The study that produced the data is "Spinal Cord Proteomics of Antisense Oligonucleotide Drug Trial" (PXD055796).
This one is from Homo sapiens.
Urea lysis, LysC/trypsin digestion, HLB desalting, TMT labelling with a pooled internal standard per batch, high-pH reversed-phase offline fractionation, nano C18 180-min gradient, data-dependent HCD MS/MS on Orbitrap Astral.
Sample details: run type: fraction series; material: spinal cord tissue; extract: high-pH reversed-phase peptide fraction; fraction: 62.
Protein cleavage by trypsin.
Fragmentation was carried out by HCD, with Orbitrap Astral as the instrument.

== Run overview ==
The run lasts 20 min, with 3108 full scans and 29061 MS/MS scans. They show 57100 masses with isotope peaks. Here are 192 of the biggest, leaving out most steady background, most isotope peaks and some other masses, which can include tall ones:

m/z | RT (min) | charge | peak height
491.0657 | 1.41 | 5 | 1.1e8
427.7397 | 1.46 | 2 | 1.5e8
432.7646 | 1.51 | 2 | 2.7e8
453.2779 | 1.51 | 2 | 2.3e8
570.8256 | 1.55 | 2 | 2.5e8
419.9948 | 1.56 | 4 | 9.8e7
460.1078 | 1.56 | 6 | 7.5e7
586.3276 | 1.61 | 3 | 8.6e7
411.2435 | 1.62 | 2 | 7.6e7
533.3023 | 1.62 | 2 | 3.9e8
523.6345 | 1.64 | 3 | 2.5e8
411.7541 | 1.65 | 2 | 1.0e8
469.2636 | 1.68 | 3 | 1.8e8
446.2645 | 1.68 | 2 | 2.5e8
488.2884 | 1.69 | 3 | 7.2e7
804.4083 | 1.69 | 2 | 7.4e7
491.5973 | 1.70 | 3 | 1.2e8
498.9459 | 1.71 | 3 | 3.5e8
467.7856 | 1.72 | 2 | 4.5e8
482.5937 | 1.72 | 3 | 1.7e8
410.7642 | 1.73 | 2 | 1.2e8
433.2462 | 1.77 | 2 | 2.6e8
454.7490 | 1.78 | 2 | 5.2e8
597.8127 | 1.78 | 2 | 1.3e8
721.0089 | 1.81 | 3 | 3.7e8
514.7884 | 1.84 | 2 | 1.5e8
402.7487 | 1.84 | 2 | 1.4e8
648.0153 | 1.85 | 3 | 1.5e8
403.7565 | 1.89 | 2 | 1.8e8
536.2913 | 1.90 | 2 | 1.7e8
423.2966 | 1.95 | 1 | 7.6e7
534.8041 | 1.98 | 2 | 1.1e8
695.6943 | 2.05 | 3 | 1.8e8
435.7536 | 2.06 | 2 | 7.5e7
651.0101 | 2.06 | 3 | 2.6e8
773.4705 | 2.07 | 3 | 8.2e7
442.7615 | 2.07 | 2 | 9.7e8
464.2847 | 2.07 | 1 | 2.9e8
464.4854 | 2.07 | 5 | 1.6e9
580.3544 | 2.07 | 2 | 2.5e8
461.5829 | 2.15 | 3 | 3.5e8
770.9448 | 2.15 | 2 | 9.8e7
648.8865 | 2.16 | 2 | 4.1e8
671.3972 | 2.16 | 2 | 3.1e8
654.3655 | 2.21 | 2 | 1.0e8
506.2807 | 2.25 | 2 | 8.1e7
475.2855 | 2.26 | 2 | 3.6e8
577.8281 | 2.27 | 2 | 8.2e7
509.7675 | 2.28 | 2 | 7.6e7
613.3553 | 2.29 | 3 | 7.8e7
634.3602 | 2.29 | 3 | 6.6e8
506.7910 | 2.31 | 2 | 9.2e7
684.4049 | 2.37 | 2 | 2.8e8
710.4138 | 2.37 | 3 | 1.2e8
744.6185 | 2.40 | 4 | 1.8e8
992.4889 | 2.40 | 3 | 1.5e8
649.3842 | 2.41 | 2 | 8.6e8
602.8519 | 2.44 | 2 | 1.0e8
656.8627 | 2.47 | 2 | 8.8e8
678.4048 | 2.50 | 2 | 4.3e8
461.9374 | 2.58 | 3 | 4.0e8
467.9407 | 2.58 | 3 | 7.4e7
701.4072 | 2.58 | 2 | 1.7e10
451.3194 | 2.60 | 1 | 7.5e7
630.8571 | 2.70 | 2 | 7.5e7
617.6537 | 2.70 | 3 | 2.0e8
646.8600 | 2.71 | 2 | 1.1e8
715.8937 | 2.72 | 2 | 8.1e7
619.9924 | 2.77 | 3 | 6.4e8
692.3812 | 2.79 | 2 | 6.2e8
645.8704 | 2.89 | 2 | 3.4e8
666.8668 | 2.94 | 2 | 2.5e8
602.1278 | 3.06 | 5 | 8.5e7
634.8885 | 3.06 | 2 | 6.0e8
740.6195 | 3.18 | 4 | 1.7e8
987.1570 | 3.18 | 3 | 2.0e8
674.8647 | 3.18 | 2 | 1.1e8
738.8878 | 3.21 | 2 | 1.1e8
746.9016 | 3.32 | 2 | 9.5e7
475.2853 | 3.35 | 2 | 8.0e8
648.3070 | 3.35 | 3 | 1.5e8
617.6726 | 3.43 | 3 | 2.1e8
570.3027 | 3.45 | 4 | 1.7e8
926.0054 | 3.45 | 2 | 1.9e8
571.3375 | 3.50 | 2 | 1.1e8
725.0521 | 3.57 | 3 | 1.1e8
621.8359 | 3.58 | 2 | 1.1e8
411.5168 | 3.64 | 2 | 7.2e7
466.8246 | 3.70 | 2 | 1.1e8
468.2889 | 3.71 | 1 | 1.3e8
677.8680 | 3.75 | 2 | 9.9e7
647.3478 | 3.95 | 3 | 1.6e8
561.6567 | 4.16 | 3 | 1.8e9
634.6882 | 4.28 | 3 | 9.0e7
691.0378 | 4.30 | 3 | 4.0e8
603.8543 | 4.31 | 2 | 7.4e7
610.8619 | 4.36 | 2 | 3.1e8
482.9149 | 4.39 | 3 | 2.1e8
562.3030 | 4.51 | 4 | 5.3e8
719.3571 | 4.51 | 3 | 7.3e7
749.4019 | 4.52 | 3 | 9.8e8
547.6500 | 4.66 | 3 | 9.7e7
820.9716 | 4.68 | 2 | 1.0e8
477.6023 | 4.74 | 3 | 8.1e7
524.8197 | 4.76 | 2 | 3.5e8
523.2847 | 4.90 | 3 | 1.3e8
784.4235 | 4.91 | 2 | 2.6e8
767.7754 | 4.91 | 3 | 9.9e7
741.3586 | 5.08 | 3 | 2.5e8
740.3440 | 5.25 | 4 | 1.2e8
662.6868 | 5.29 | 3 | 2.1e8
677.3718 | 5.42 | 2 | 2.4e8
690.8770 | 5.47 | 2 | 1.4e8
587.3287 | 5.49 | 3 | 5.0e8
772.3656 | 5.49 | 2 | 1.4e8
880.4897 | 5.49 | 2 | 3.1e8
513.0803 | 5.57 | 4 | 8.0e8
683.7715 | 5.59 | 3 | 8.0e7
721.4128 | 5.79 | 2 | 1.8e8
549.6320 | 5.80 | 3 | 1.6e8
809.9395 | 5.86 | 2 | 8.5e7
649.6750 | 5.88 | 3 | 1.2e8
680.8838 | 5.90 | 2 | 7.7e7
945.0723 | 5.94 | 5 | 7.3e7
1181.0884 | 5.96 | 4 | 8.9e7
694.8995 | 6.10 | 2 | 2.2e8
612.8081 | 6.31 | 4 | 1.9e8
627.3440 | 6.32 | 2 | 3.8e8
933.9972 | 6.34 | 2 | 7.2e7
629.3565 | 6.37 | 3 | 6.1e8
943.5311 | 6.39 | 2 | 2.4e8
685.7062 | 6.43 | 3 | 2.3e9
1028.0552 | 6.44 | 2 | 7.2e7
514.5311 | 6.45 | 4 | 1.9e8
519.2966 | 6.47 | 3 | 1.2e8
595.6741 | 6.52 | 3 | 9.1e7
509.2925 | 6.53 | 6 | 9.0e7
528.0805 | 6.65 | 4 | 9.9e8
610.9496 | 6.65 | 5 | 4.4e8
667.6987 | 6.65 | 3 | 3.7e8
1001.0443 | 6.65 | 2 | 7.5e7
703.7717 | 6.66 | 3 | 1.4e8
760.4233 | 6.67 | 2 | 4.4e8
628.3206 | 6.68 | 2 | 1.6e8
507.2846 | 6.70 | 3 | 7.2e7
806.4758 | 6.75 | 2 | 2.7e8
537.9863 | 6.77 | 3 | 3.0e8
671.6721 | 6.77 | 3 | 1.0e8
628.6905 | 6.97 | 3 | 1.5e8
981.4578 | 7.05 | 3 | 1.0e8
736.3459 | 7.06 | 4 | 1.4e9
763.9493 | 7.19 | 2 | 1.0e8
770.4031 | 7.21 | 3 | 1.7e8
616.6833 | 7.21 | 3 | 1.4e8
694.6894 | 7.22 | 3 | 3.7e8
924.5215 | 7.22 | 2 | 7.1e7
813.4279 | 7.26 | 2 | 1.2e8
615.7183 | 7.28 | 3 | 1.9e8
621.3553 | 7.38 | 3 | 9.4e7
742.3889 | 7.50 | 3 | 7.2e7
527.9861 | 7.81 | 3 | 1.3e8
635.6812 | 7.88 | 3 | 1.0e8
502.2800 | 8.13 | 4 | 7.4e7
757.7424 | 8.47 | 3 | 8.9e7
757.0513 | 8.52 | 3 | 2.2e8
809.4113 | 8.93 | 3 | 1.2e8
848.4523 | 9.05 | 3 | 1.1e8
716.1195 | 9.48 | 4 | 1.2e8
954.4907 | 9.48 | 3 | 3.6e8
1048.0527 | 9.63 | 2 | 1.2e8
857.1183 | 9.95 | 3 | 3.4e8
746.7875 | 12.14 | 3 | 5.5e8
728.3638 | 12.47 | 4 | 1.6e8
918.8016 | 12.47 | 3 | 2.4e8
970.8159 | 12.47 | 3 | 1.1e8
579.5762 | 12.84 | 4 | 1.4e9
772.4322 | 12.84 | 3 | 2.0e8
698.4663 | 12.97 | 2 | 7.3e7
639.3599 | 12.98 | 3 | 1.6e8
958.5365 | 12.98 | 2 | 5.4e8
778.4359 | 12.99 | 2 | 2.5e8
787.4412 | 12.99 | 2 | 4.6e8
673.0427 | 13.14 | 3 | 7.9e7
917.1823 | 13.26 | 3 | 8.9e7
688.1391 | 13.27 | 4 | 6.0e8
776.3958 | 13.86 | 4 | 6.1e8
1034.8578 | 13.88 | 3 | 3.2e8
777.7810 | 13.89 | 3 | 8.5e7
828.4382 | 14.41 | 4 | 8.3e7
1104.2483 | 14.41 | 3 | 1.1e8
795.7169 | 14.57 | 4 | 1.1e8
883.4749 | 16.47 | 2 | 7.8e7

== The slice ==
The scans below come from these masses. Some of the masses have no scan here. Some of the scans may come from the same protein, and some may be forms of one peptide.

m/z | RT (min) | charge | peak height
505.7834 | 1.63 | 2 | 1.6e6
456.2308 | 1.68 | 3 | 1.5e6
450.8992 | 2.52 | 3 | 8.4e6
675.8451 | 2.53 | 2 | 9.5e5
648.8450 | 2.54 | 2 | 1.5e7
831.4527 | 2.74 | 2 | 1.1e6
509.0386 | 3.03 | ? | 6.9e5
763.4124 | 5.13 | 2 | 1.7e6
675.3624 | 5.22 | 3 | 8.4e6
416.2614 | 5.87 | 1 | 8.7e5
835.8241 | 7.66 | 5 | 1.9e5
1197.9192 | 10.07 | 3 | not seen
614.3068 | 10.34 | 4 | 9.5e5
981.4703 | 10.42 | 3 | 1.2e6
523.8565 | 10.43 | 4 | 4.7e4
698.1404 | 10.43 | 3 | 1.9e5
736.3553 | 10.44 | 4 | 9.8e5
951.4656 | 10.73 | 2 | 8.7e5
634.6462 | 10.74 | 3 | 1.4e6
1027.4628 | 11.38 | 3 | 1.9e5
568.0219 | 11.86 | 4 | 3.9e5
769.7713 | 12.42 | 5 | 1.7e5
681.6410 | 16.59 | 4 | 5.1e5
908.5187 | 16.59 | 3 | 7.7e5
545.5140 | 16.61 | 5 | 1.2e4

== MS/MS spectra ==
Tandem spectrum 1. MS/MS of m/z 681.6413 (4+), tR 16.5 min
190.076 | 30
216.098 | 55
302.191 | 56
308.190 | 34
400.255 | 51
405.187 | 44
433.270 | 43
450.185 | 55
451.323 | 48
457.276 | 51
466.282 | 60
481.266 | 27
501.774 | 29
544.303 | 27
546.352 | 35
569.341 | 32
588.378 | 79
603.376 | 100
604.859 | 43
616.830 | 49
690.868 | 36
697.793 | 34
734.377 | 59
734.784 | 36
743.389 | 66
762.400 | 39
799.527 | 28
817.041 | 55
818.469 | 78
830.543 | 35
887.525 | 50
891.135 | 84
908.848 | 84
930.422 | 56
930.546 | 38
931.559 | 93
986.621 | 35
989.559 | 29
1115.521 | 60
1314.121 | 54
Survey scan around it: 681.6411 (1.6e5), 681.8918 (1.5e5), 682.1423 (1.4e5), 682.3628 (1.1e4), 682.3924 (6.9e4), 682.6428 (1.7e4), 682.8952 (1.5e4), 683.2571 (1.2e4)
Annotated peaks:
b1: 433.270
y1: 451.323
y5-H2O++: 457.276
y5++: 466.282
b2: 546.352
y2: 588.378
b3: 603.376
y9++: 690.868
y4: 818.469
b6: 931.559
Best candidate: (tmtpro)-QLGITNVLSLFC(cam)AALTEHK(tmtpro)
Confidence: near certain
From: Myotubularin-related protein 5 (SBF1, O95248)

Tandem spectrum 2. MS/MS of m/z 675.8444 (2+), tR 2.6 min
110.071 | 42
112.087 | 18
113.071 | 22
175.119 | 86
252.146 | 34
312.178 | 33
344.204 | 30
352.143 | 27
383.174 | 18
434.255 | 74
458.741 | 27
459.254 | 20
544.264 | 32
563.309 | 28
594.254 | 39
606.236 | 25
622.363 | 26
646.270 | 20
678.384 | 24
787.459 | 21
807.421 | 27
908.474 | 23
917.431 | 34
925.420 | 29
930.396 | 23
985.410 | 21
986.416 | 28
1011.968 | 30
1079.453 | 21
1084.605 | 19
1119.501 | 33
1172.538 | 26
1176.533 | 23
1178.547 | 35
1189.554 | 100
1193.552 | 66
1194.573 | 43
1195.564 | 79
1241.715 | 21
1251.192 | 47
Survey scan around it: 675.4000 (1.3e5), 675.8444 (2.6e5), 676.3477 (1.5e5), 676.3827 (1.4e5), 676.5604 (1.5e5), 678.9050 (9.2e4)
Annotated peaks:
immonium H: 110.071
immonium R-NH3: 112.087
y1: 175.119
y2: 312.178
b1: 434.255
y4: 544.264
b3: 678.384
b4: 807.421
b5: 908.474
y7: 917.431
Best candidate: (tmtpro)-ELMETMHR
Confidence: near certain
From: Vacuolar protein sorting-associated protein 28 homolog (VPS28, Q9UK41)

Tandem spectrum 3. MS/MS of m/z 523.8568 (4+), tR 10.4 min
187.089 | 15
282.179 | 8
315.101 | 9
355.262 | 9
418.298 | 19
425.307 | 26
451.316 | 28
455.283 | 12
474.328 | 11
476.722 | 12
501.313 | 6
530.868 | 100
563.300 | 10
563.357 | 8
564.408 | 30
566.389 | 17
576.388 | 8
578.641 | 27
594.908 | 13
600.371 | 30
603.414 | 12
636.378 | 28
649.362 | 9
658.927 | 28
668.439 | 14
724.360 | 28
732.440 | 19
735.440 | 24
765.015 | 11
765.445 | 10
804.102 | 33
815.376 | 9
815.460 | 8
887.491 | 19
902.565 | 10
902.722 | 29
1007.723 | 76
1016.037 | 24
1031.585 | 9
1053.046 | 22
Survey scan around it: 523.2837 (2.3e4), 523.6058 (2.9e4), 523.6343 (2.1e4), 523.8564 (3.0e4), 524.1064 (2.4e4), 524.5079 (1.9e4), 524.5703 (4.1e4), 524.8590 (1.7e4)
Annotated peaks:
internal-PLA: 282.179
y1: 451.316
b3++: 474.328
b4++: 530.868
y2: 564.408
b5++: 566.389
b6++: 594.908
b7++: 658.927
b9++: 765.015
Best candidate: (tmtpro)-K(tmtpro)LPLAGQVLLK(tmtpro)
Confidence: near certain
From: Insulin-like growth factor 2 mRNA-binding protein 2 (IGF2BP2, Q9Y6M1)

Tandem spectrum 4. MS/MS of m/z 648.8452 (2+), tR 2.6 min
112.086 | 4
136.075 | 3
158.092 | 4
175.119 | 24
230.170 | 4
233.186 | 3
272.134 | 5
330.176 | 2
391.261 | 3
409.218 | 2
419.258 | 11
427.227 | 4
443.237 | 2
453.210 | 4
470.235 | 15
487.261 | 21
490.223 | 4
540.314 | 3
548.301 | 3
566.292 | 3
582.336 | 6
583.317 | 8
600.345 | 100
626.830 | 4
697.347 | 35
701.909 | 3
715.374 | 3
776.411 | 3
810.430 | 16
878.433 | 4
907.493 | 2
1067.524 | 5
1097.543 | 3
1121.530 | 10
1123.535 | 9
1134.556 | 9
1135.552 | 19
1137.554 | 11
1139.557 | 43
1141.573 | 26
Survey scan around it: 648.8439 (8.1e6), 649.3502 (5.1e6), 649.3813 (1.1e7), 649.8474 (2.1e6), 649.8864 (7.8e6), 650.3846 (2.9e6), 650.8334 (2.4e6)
Annotated peaks:
immonium R-NH3: 112.086
immonium Y: 136.075
y1-NH3: 158.092
y1: 175.119
y2-NH3: 272.134
a1: 391.261
b1: 419.258
y4-NH3: 470.235
y4: 487.261
y5-H2O: 582.336
y5-NH3: 583.317
y5: 600.345
b3: 697.347
y6: 715.374
b4: 810.430
y7: 878.433
Best candidate: (tmtpro)-NYDLPTNR
Confidence: near certain
From: Eukaryotic initiation factor 4A-I (EIF4A1, P60842) (or a close relative)

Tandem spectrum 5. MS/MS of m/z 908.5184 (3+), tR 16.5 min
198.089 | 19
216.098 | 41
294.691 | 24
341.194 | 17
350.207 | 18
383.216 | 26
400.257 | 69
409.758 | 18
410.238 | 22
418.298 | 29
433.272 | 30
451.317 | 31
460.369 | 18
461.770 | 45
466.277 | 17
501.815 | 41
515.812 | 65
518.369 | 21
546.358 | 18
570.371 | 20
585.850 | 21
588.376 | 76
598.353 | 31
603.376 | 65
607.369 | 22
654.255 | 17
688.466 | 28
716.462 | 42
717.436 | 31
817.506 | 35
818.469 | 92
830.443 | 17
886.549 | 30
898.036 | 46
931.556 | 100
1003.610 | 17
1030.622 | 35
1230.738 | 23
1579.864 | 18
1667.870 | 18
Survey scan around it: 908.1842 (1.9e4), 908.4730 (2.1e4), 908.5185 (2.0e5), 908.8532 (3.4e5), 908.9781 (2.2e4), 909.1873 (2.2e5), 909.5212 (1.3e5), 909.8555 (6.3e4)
The same neutral mass as scan 1, in a different charge state and at about the same time. Recurring here: that scan's b1, b2, b3, b6, y1, y2, y4 and y5++.
Annotated peaks:
internal-TN: 216.098
y2++: 294.691
y3-H2O++: 350.207
b1: 433.272
y1: 451.317
y5++: 466.277
a2: 518.369
b2: 546.358
y2-H2O: 570.371
y2: 588.376
b3: 603.376
a4: 688.466
b4: 716.462
b5: 817.506
y4: 818.469
b6: 931.556
b7: 1030.622
b9: 1230.738
Best candidate: (tmtpro)-QLGITNVLSLFC(cam)AALTEHK(tmtpro)
Confidence: near certain
From: Myotubularin-related protein 5 (SBF1, O95248)

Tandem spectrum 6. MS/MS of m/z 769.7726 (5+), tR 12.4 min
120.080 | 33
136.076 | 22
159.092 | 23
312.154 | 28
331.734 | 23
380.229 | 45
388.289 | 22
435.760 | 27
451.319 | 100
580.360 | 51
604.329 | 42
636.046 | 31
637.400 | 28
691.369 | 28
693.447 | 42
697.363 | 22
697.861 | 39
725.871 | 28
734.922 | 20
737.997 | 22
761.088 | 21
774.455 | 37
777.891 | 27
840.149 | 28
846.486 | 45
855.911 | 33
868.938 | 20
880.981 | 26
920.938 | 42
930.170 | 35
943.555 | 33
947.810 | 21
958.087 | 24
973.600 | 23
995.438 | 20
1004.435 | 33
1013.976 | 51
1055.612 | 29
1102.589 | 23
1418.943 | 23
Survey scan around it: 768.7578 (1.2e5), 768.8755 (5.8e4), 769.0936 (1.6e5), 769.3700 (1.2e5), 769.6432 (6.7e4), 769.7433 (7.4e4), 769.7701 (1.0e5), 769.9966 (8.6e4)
Annotated peaks:
immonium F: 120.080
immonium Y: 136.076
immonium W: 159.092
b4++: 380.229
y1: 451.319
y2: 580.360
b7++: 604.329
y3: 693.447
b9++: 697.363
b9++ 13C: 697.861
b10++: 725.871
b12++: 855.911
Best candidate: (tmtpro)-AFVHWYVGEGMEEGEFSEAREDM(ox)AALEK(tmtpro) with an M+3 precursor
Confidence: very likely
From: Tubulin alpha-1A chain (TUBA1A, Q71U36) (or a close relative)

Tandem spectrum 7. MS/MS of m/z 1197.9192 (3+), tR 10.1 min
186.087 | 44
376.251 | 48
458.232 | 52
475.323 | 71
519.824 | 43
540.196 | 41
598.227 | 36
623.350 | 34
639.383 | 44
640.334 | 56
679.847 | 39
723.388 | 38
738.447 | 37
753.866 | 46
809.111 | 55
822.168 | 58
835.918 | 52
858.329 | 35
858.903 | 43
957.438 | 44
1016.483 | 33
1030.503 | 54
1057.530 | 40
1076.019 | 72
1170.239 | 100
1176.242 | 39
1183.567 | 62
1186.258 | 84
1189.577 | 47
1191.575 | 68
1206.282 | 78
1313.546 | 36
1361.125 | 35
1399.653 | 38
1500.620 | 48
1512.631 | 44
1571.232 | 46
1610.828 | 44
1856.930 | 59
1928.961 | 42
Annotated peaks:
b1: 376.251
b2: 475.323
b13-H2O++: 858.903
b16++: 1030.503
precursor-H2O+++: 1191.575
y18: 1856.930
Best candidate: (tmtpro)-AVLASM(ox)DNENMHTPDIGGQGTTSEAIQDVIR with an M+1 precursor
Confidence: toss-up
From: Isocitrate dehydrogenase [NAD] subunit gamma, mitochondrial (IDH3G, P51553), if the peptide is right

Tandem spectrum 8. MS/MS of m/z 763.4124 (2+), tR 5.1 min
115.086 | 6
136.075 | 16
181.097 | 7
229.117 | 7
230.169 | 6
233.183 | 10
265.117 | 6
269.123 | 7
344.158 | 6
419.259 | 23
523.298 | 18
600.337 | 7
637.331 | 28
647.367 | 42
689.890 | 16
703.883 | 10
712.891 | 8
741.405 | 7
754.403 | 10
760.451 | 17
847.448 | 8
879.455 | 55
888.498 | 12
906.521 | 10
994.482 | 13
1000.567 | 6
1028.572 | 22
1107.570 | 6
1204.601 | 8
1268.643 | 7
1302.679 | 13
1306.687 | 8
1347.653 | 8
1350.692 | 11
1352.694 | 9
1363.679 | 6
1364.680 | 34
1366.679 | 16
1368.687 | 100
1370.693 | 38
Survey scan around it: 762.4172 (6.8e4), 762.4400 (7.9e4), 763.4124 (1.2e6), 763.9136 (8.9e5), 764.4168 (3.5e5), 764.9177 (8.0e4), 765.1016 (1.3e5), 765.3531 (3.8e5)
Annotated peaks:
immonium Y: 136.075
internal-LD: 229.117
y2-H2O: 265.117
b1: 419.259
b6++: 523.298
y5: 637.331
b3: 647.367
b9++: 703.883
precursor-H2O++: 754.403
b4: 760.451
y7: 879.455
y8: 994.482
b6-NH3: 1028.572
y9: 1107.570
Best candidate: (tmtpro)-NLDIERPTYT
Confidence: near certain
From: Tubulin alpha-1A chain (TUBA1A, Q71U36) (or a close relative)

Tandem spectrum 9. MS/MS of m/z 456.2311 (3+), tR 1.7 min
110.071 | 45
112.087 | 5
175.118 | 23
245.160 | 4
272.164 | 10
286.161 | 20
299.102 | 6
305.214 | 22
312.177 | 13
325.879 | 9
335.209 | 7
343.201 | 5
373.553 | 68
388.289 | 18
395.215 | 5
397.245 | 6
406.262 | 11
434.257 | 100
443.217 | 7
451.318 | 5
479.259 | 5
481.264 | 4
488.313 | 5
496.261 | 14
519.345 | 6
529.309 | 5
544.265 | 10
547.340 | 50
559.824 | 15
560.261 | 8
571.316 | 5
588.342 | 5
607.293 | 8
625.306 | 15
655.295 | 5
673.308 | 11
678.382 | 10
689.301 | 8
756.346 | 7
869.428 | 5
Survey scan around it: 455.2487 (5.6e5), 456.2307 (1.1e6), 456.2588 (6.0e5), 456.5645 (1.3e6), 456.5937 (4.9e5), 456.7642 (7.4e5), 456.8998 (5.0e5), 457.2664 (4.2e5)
Relative to scan 2, the neutral mass is about 16.00 Da heavier. The peaks in common include that scan's b1, y1, y2 and y4.
Annotated peaks:
immonium H: 110.071
immonium R-NH3: 112.087
y1: 175.118
cleaved tag: 305.214
y2: 312.177
a1: 406.262
b1: 434.257
y3: 443.217
a2: 519.345
y4: 544.265
b2: 547.340
y5-H2O: 655.295
y5: 673.308
y6-CH4SO: 756.346
y7-CH4SO: 869.428
Best candidate: (tmtpro)-ELM(ox)ETMHR
Confidence: very likely
Runners-up: (tmtpro)-ELMETM(ox)HR (long shot)
Too few site-determining ions to place the modification firmly.
From: Vacuolar protein sorting-associated protein 28 homolog (VPS28, Q9UK41)

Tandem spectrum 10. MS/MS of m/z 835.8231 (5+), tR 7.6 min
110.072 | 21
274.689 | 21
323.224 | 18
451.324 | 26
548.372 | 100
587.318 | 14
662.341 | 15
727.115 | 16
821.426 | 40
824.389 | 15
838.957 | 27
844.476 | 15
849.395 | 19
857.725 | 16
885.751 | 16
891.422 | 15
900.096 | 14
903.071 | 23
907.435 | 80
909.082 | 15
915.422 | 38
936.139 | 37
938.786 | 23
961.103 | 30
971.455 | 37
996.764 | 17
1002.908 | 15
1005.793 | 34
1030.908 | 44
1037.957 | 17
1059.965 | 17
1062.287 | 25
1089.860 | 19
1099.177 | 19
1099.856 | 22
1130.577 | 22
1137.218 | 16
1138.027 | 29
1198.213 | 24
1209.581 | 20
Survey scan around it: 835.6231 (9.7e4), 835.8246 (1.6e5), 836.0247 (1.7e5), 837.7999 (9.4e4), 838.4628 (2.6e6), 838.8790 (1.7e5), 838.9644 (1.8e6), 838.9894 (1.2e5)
Annotated peaks:
immonium H: 110.072
y2++: 274.689
y1: 451.324
y2: 548.372
b21+++: 857.725
b22+++: 891.422
b17-H2O++: 1059.965
Best candidate: (tmtpro)-VEDATEREEEGDEGGQTHLSPTAPAPSAQLFAPK(tmtpro) with an M+2 precursor
Confidence: toss-up
Runners-up: (tmtpro)-DMRYC(cam)QVSFQDDHVSLESAFTVRPLPDEPK(tmtpro) (long shot)
More than one sequence is compatible with the scan.
From: Myotubularin-related protein 5 (SBF1, O95248), if the peptide is right

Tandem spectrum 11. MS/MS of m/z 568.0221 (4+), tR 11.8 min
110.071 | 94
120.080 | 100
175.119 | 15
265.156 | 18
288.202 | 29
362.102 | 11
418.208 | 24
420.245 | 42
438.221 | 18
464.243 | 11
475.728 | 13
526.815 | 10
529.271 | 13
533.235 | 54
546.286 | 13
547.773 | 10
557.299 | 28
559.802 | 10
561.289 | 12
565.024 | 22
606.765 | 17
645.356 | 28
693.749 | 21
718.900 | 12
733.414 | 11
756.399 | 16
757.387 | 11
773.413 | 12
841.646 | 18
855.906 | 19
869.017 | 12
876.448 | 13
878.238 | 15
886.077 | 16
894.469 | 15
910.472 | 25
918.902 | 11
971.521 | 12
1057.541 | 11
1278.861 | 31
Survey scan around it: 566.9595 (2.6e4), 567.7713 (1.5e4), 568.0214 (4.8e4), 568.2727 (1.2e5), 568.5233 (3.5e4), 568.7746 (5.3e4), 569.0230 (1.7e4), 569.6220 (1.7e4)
Annotated peaks:
immonium H: 110.071
immonium F: 120.080
y1: 175.119
y2: 288.202
internal-MDD: 362.102
b4++: 418.208
b1: 420.245
y8++: 529.271
b6++: 533.235
y4: 546.286
b2: 557.299
b7++: 606.765
y5: 645.356
y6: 773.413
y7: 910.472
y8: 1057.541
Best candidate: (tmtpro)-DHFMDDFFHQVEEIR
Confidence: near certain
From: Syntaxin-2 (STX2, P32856)

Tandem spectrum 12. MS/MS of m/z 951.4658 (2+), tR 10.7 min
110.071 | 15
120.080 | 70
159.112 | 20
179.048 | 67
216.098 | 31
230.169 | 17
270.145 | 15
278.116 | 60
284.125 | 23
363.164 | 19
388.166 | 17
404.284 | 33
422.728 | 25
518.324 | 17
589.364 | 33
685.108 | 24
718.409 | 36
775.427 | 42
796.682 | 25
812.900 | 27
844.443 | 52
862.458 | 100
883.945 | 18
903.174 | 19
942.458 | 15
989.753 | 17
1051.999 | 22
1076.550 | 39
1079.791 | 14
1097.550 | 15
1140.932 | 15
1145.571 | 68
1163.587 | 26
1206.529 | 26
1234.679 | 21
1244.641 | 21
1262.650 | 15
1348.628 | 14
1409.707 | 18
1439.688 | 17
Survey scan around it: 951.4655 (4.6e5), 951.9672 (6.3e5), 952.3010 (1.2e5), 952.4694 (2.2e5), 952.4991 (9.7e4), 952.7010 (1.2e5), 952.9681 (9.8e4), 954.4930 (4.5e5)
Annotated peaks:
immonium F: 120.080
y1: 179.048
internal-SQ: 216.098
y2: 278.116
internal-FSQ: 363.164
y3-H2O: 388.166
b1: 404.284
b2: 518.324
b3: 589.364
b4: 718.409
b5: 775.427
b6-H2O: 844.443
b6: 862.458
precursor-H2O++: 942.458
b8: 1076.550
b9-H2O: 1145.571
b9: 1163.587
b10-H2O: 1244.641
b10: 1262.650
b11: 1409.707
Best candidate: (tmtpro)-VNAEGSVDSVFSQVC(cam)
Confidence: near certain
From: Adenylate kinase isoenzyme 1 (AK1, P00568)

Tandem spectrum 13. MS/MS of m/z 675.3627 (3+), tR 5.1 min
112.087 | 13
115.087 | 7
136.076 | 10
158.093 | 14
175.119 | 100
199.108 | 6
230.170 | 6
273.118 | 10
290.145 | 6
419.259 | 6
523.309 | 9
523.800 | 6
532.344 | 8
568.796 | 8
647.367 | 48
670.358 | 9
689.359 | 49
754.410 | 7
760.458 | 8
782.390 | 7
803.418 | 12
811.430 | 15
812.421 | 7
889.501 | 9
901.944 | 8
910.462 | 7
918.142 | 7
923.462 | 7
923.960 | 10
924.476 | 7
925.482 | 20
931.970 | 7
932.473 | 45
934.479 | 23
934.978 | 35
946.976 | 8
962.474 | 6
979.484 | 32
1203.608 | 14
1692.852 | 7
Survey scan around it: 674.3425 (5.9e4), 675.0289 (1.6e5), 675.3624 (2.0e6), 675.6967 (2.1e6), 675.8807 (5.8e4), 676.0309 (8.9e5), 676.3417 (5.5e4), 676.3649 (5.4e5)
Against scan 8, the neutral mass is about 498.26 Da heavier. Shared peaks include scan 8's b1, b3, b4 and b6++.
Annotated peaks:
immonium R-NH3: 112.087
immonium Y: 136.076
y1-NH3: 158.093
y1: 175.119
internal-PT: 199.108
y2-NH3: 273.118
y2: 290.145
b1: 419.259
b6++: 523.309
b2: 532.344
b3: 647.367
y11++: 689.359
b10++: 754.410
b4: 760.458
y13++: 803.418
b11++: 811.430
b5: 889.501
b13++: 925.482
y8-NH3: 962.474
y8: 979.484
Best candidate: (tmtpro)-NLDIERPTYTNLN(deam)R
Confidence: near certain
From: Tubulin alpha-1A chain (TUBA1A, Q71U36) (or a close relative)

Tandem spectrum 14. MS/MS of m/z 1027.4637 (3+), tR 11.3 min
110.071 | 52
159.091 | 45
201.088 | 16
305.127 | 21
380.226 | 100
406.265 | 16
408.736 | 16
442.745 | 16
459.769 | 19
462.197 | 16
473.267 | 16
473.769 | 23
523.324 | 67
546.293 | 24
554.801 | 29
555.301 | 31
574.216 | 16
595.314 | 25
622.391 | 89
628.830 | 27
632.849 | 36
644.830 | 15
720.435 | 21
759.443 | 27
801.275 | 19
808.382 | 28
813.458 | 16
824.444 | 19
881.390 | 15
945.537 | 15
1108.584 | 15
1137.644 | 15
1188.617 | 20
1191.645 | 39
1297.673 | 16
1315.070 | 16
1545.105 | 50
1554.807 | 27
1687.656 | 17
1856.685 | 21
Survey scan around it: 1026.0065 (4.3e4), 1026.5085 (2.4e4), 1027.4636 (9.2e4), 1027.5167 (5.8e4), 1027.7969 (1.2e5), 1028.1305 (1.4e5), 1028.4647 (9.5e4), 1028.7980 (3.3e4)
Annotated peaks:
immonium H: 110.071
immonium W: 159.091
internal-EA: 201.088
b4++: 380.226
b5++: 473.267
b2: 523.324
b6++: 554.801
b6++ 13C: 555.301
b3: 622.391
b8++: 632.849
b4: 759.443
b5: 945.537
b6: 1108.584
y15: 1687.656
y17-NH3: 1856.685
Best candidate: (tmtpro)-AFVHWYVGEGMEEGEFSEAREDMA
Confidence: very likely
From: Tubulin alpha-1A chain (TUBA1A, Q71U36) (or a close relative)

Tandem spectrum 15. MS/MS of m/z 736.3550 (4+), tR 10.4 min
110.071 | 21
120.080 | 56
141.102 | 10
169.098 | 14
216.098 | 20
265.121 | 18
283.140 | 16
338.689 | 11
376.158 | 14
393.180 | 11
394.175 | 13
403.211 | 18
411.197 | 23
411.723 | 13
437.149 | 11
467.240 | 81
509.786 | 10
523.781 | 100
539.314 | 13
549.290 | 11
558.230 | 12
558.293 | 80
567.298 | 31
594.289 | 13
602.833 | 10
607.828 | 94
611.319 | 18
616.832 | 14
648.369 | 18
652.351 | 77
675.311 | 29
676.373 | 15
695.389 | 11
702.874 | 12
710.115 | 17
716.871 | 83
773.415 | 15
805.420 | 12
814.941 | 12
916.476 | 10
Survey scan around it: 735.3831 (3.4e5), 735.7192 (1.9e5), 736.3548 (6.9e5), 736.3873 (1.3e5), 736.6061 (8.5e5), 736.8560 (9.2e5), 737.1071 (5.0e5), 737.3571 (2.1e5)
Annotated peaks:
immonium H: 110.071
immonium F: 120.080
internal-PA-CO: 141.102
internal-PA: 169.098
internal-TN: 216.098
y2: 265.121
internal-PAN: 283.140
b3++: 338.689
y3: 393.180
b4++: 403.211
internal-PANQ: 411.197
internal-C(cam)FE: 437.149
b5++: 467.240
b6++: 523.781
b2: 539.314
internal-YHEQ: 558.230
b7-H2O++: 558.293
b7++: 567.298
b8-H2O++: 607.828
b8++: 616.832
b9++: 652.351
y6: 675.311
b3: 676.373
b10++: 716.871
b11++: 773.415
b4: 805.420
b14++: 916.476
Best candidate: (tmtpro)-AYHEQLSVAEITNAC(cam)FEPANQM(ox)V
Confidence: near certain
From: Tubulin alpha-1A chain (TUBA1A, Q71U36) (or a close relative)

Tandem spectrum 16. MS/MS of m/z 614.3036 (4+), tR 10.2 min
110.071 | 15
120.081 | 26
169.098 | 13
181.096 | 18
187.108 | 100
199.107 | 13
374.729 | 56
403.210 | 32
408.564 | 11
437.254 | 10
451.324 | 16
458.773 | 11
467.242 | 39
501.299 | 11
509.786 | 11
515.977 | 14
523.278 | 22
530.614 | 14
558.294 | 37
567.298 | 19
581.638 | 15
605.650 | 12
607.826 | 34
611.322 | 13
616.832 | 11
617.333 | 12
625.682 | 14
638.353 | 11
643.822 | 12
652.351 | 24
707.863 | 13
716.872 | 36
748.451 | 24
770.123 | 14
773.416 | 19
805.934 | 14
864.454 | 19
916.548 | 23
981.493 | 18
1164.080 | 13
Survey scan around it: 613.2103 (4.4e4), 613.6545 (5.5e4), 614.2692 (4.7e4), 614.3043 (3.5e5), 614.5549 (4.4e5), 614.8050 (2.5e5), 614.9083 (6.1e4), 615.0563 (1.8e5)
Relative to scan 15, the neutral mass is about 488.21 Da lighter. Shared peaks include scan 15's b4++, b5++, b7++, b8++, b9++, b10++ and b11++. Moved by the same mass: scan 15's y6 to 187.108 (y2 here).
Annotated peaks:
immonium H: 110.071
immonium F: 120.081
y2-H2O: 169.098
y2: 187.108
b4++: 403.210
b5++: 467.242
b7-H2O++: 558.294
b7++: 567.298
b8-H2O++: 607.826
b8++: 616.832
b8++ 13C: 617.333
b9++: 652.351
b10-H2O++: 707.863
b10++: 716.872
b11++: 773.416
Best candidate: (tmtpro)-AYHEQLSVAEITNAC(cam)FEPA
Confidence: very likely
From: Tubulin alpha-1A chain (TUBA1A, Q71U36) (or a close relative)

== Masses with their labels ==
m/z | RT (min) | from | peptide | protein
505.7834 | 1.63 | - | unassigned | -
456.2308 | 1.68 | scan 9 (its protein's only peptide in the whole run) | (tmtpro)-ELM(ox)ETMHR (site uncertain) | VPS28 (rests on one peptide)
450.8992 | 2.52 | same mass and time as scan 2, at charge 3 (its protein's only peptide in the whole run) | (tmtpro)-ELMETMHR | VPS28 (rests on one peptide)
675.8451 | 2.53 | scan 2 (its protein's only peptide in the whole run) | (tmtpro)-ELMETMHR | VPS28 (rests on one peptide)
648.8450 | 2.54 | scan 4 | (tmtpro)-NYDLPTNR | EIF4A1 (or a close relative)
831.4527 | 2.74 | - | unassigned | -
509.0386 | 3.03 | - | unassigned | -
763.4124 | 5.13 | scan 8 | (tmtpro)-NLDIERPTYT | TUBA1A (or a close relative)
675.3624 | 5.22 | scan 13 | (tmtpro)-NLDIERPTYTNLN(deam)R | TUBA1A (or a close relative)
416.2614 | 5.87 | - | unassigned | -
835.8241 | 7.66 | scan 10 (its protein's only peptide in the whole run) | (tmtpro)-VEDATEREEEGDEGGQTHLSPTAPAPSAQLFAPK(tmtpro) with an M+2 precursor (only a guess) | SBF1, if the peptide is right (rests on one peptide)
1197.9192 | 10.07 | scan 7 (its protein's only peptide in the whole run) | (tmtpro)-AVLASM(ox)DNENMHTPDIGGQGTTSEAIQDVIR with an M+1 precursor (uncertain) | IDH3G, if the peptide is right (rests on one peptide)
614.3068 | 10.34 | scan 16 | (tmtpro)-AYHEQLSVAEITNAC(cam)FEPA | TUBA1A (or a close relative)
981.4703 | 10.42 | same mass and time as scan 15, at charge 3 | (tmtpro)-AYHEQLSVAEITNAC(cam)FEPANQM(ox)V | TUBA1A (or a close relative)
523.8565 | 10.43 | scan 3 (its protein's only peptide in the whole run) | (tmtpro)-K(tmtpro)LPLAGQVLLK(tmtpro) | IGF2BP2 (rests on one peptide)
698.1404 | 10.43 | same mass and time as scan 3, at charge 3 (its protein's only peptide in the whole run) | (tmtpro)-K(tmtpro)LPLAGQVLLK(tmtpro) | IGF2BP2 (rests on one peptide)
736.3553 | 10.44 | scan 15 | (tmtpro)-AYHEQLSVAEITNAC(cam)FEPANQM(ox)V | TUBA1A (or a close relative)
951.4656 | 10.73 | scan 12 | (tmtpro)-VNAEGSVDSVFSQVC(cam) | AK1
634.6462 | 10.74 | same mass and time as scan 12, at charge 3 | (tmtpro)-VNAEGSVDSVFSQVC(cam) | AK1
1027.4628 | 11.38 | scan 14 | (tmtpro)-AFVHWYVGEGMEEGEFSEAREDMA | TUBA1A (or a close relative)
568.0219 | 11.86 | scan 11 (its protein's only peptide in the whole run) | (tmtpro)-DHFMDDFFHQVEEIR | STX2 (rests on one peptide)
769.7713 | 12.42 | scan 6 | (tmtpro)-AFVHWYVGEGMEEGEFSEAREDM(ox)AALEK(tmtpro) with an M+3 precursor | TUBA1A (or a close relative)
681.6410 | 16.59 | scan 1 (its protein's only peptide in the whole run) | (tmtpro)-QLGITNVLSLFC(cam)AALTEHK(tmtpro) | SBF1 (rests on one peptide)
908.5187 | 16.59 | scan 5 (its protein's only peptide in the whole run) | (tmtpro)-QLGITNVLSLFC(cam)AALTEHK(tmtpro) | SBF1 (rests on one peptide)
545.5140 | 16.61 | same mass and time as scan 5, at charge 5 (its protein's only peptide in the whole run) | (tmtpro)-QLGITNVLSLFC(cam)AALTEHK(tmtpro) | SBF1 (rests on one peptide)

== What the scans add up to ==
- Scans 6, 8, 13, 14, 15 and 16: 6 peptides of Tubulin alpha-1A chain (TUBA1A, Q71U36). These scans cover residues 216-229, 281-303 and 403-430 of its 451 residues. Each could also come from a close relative.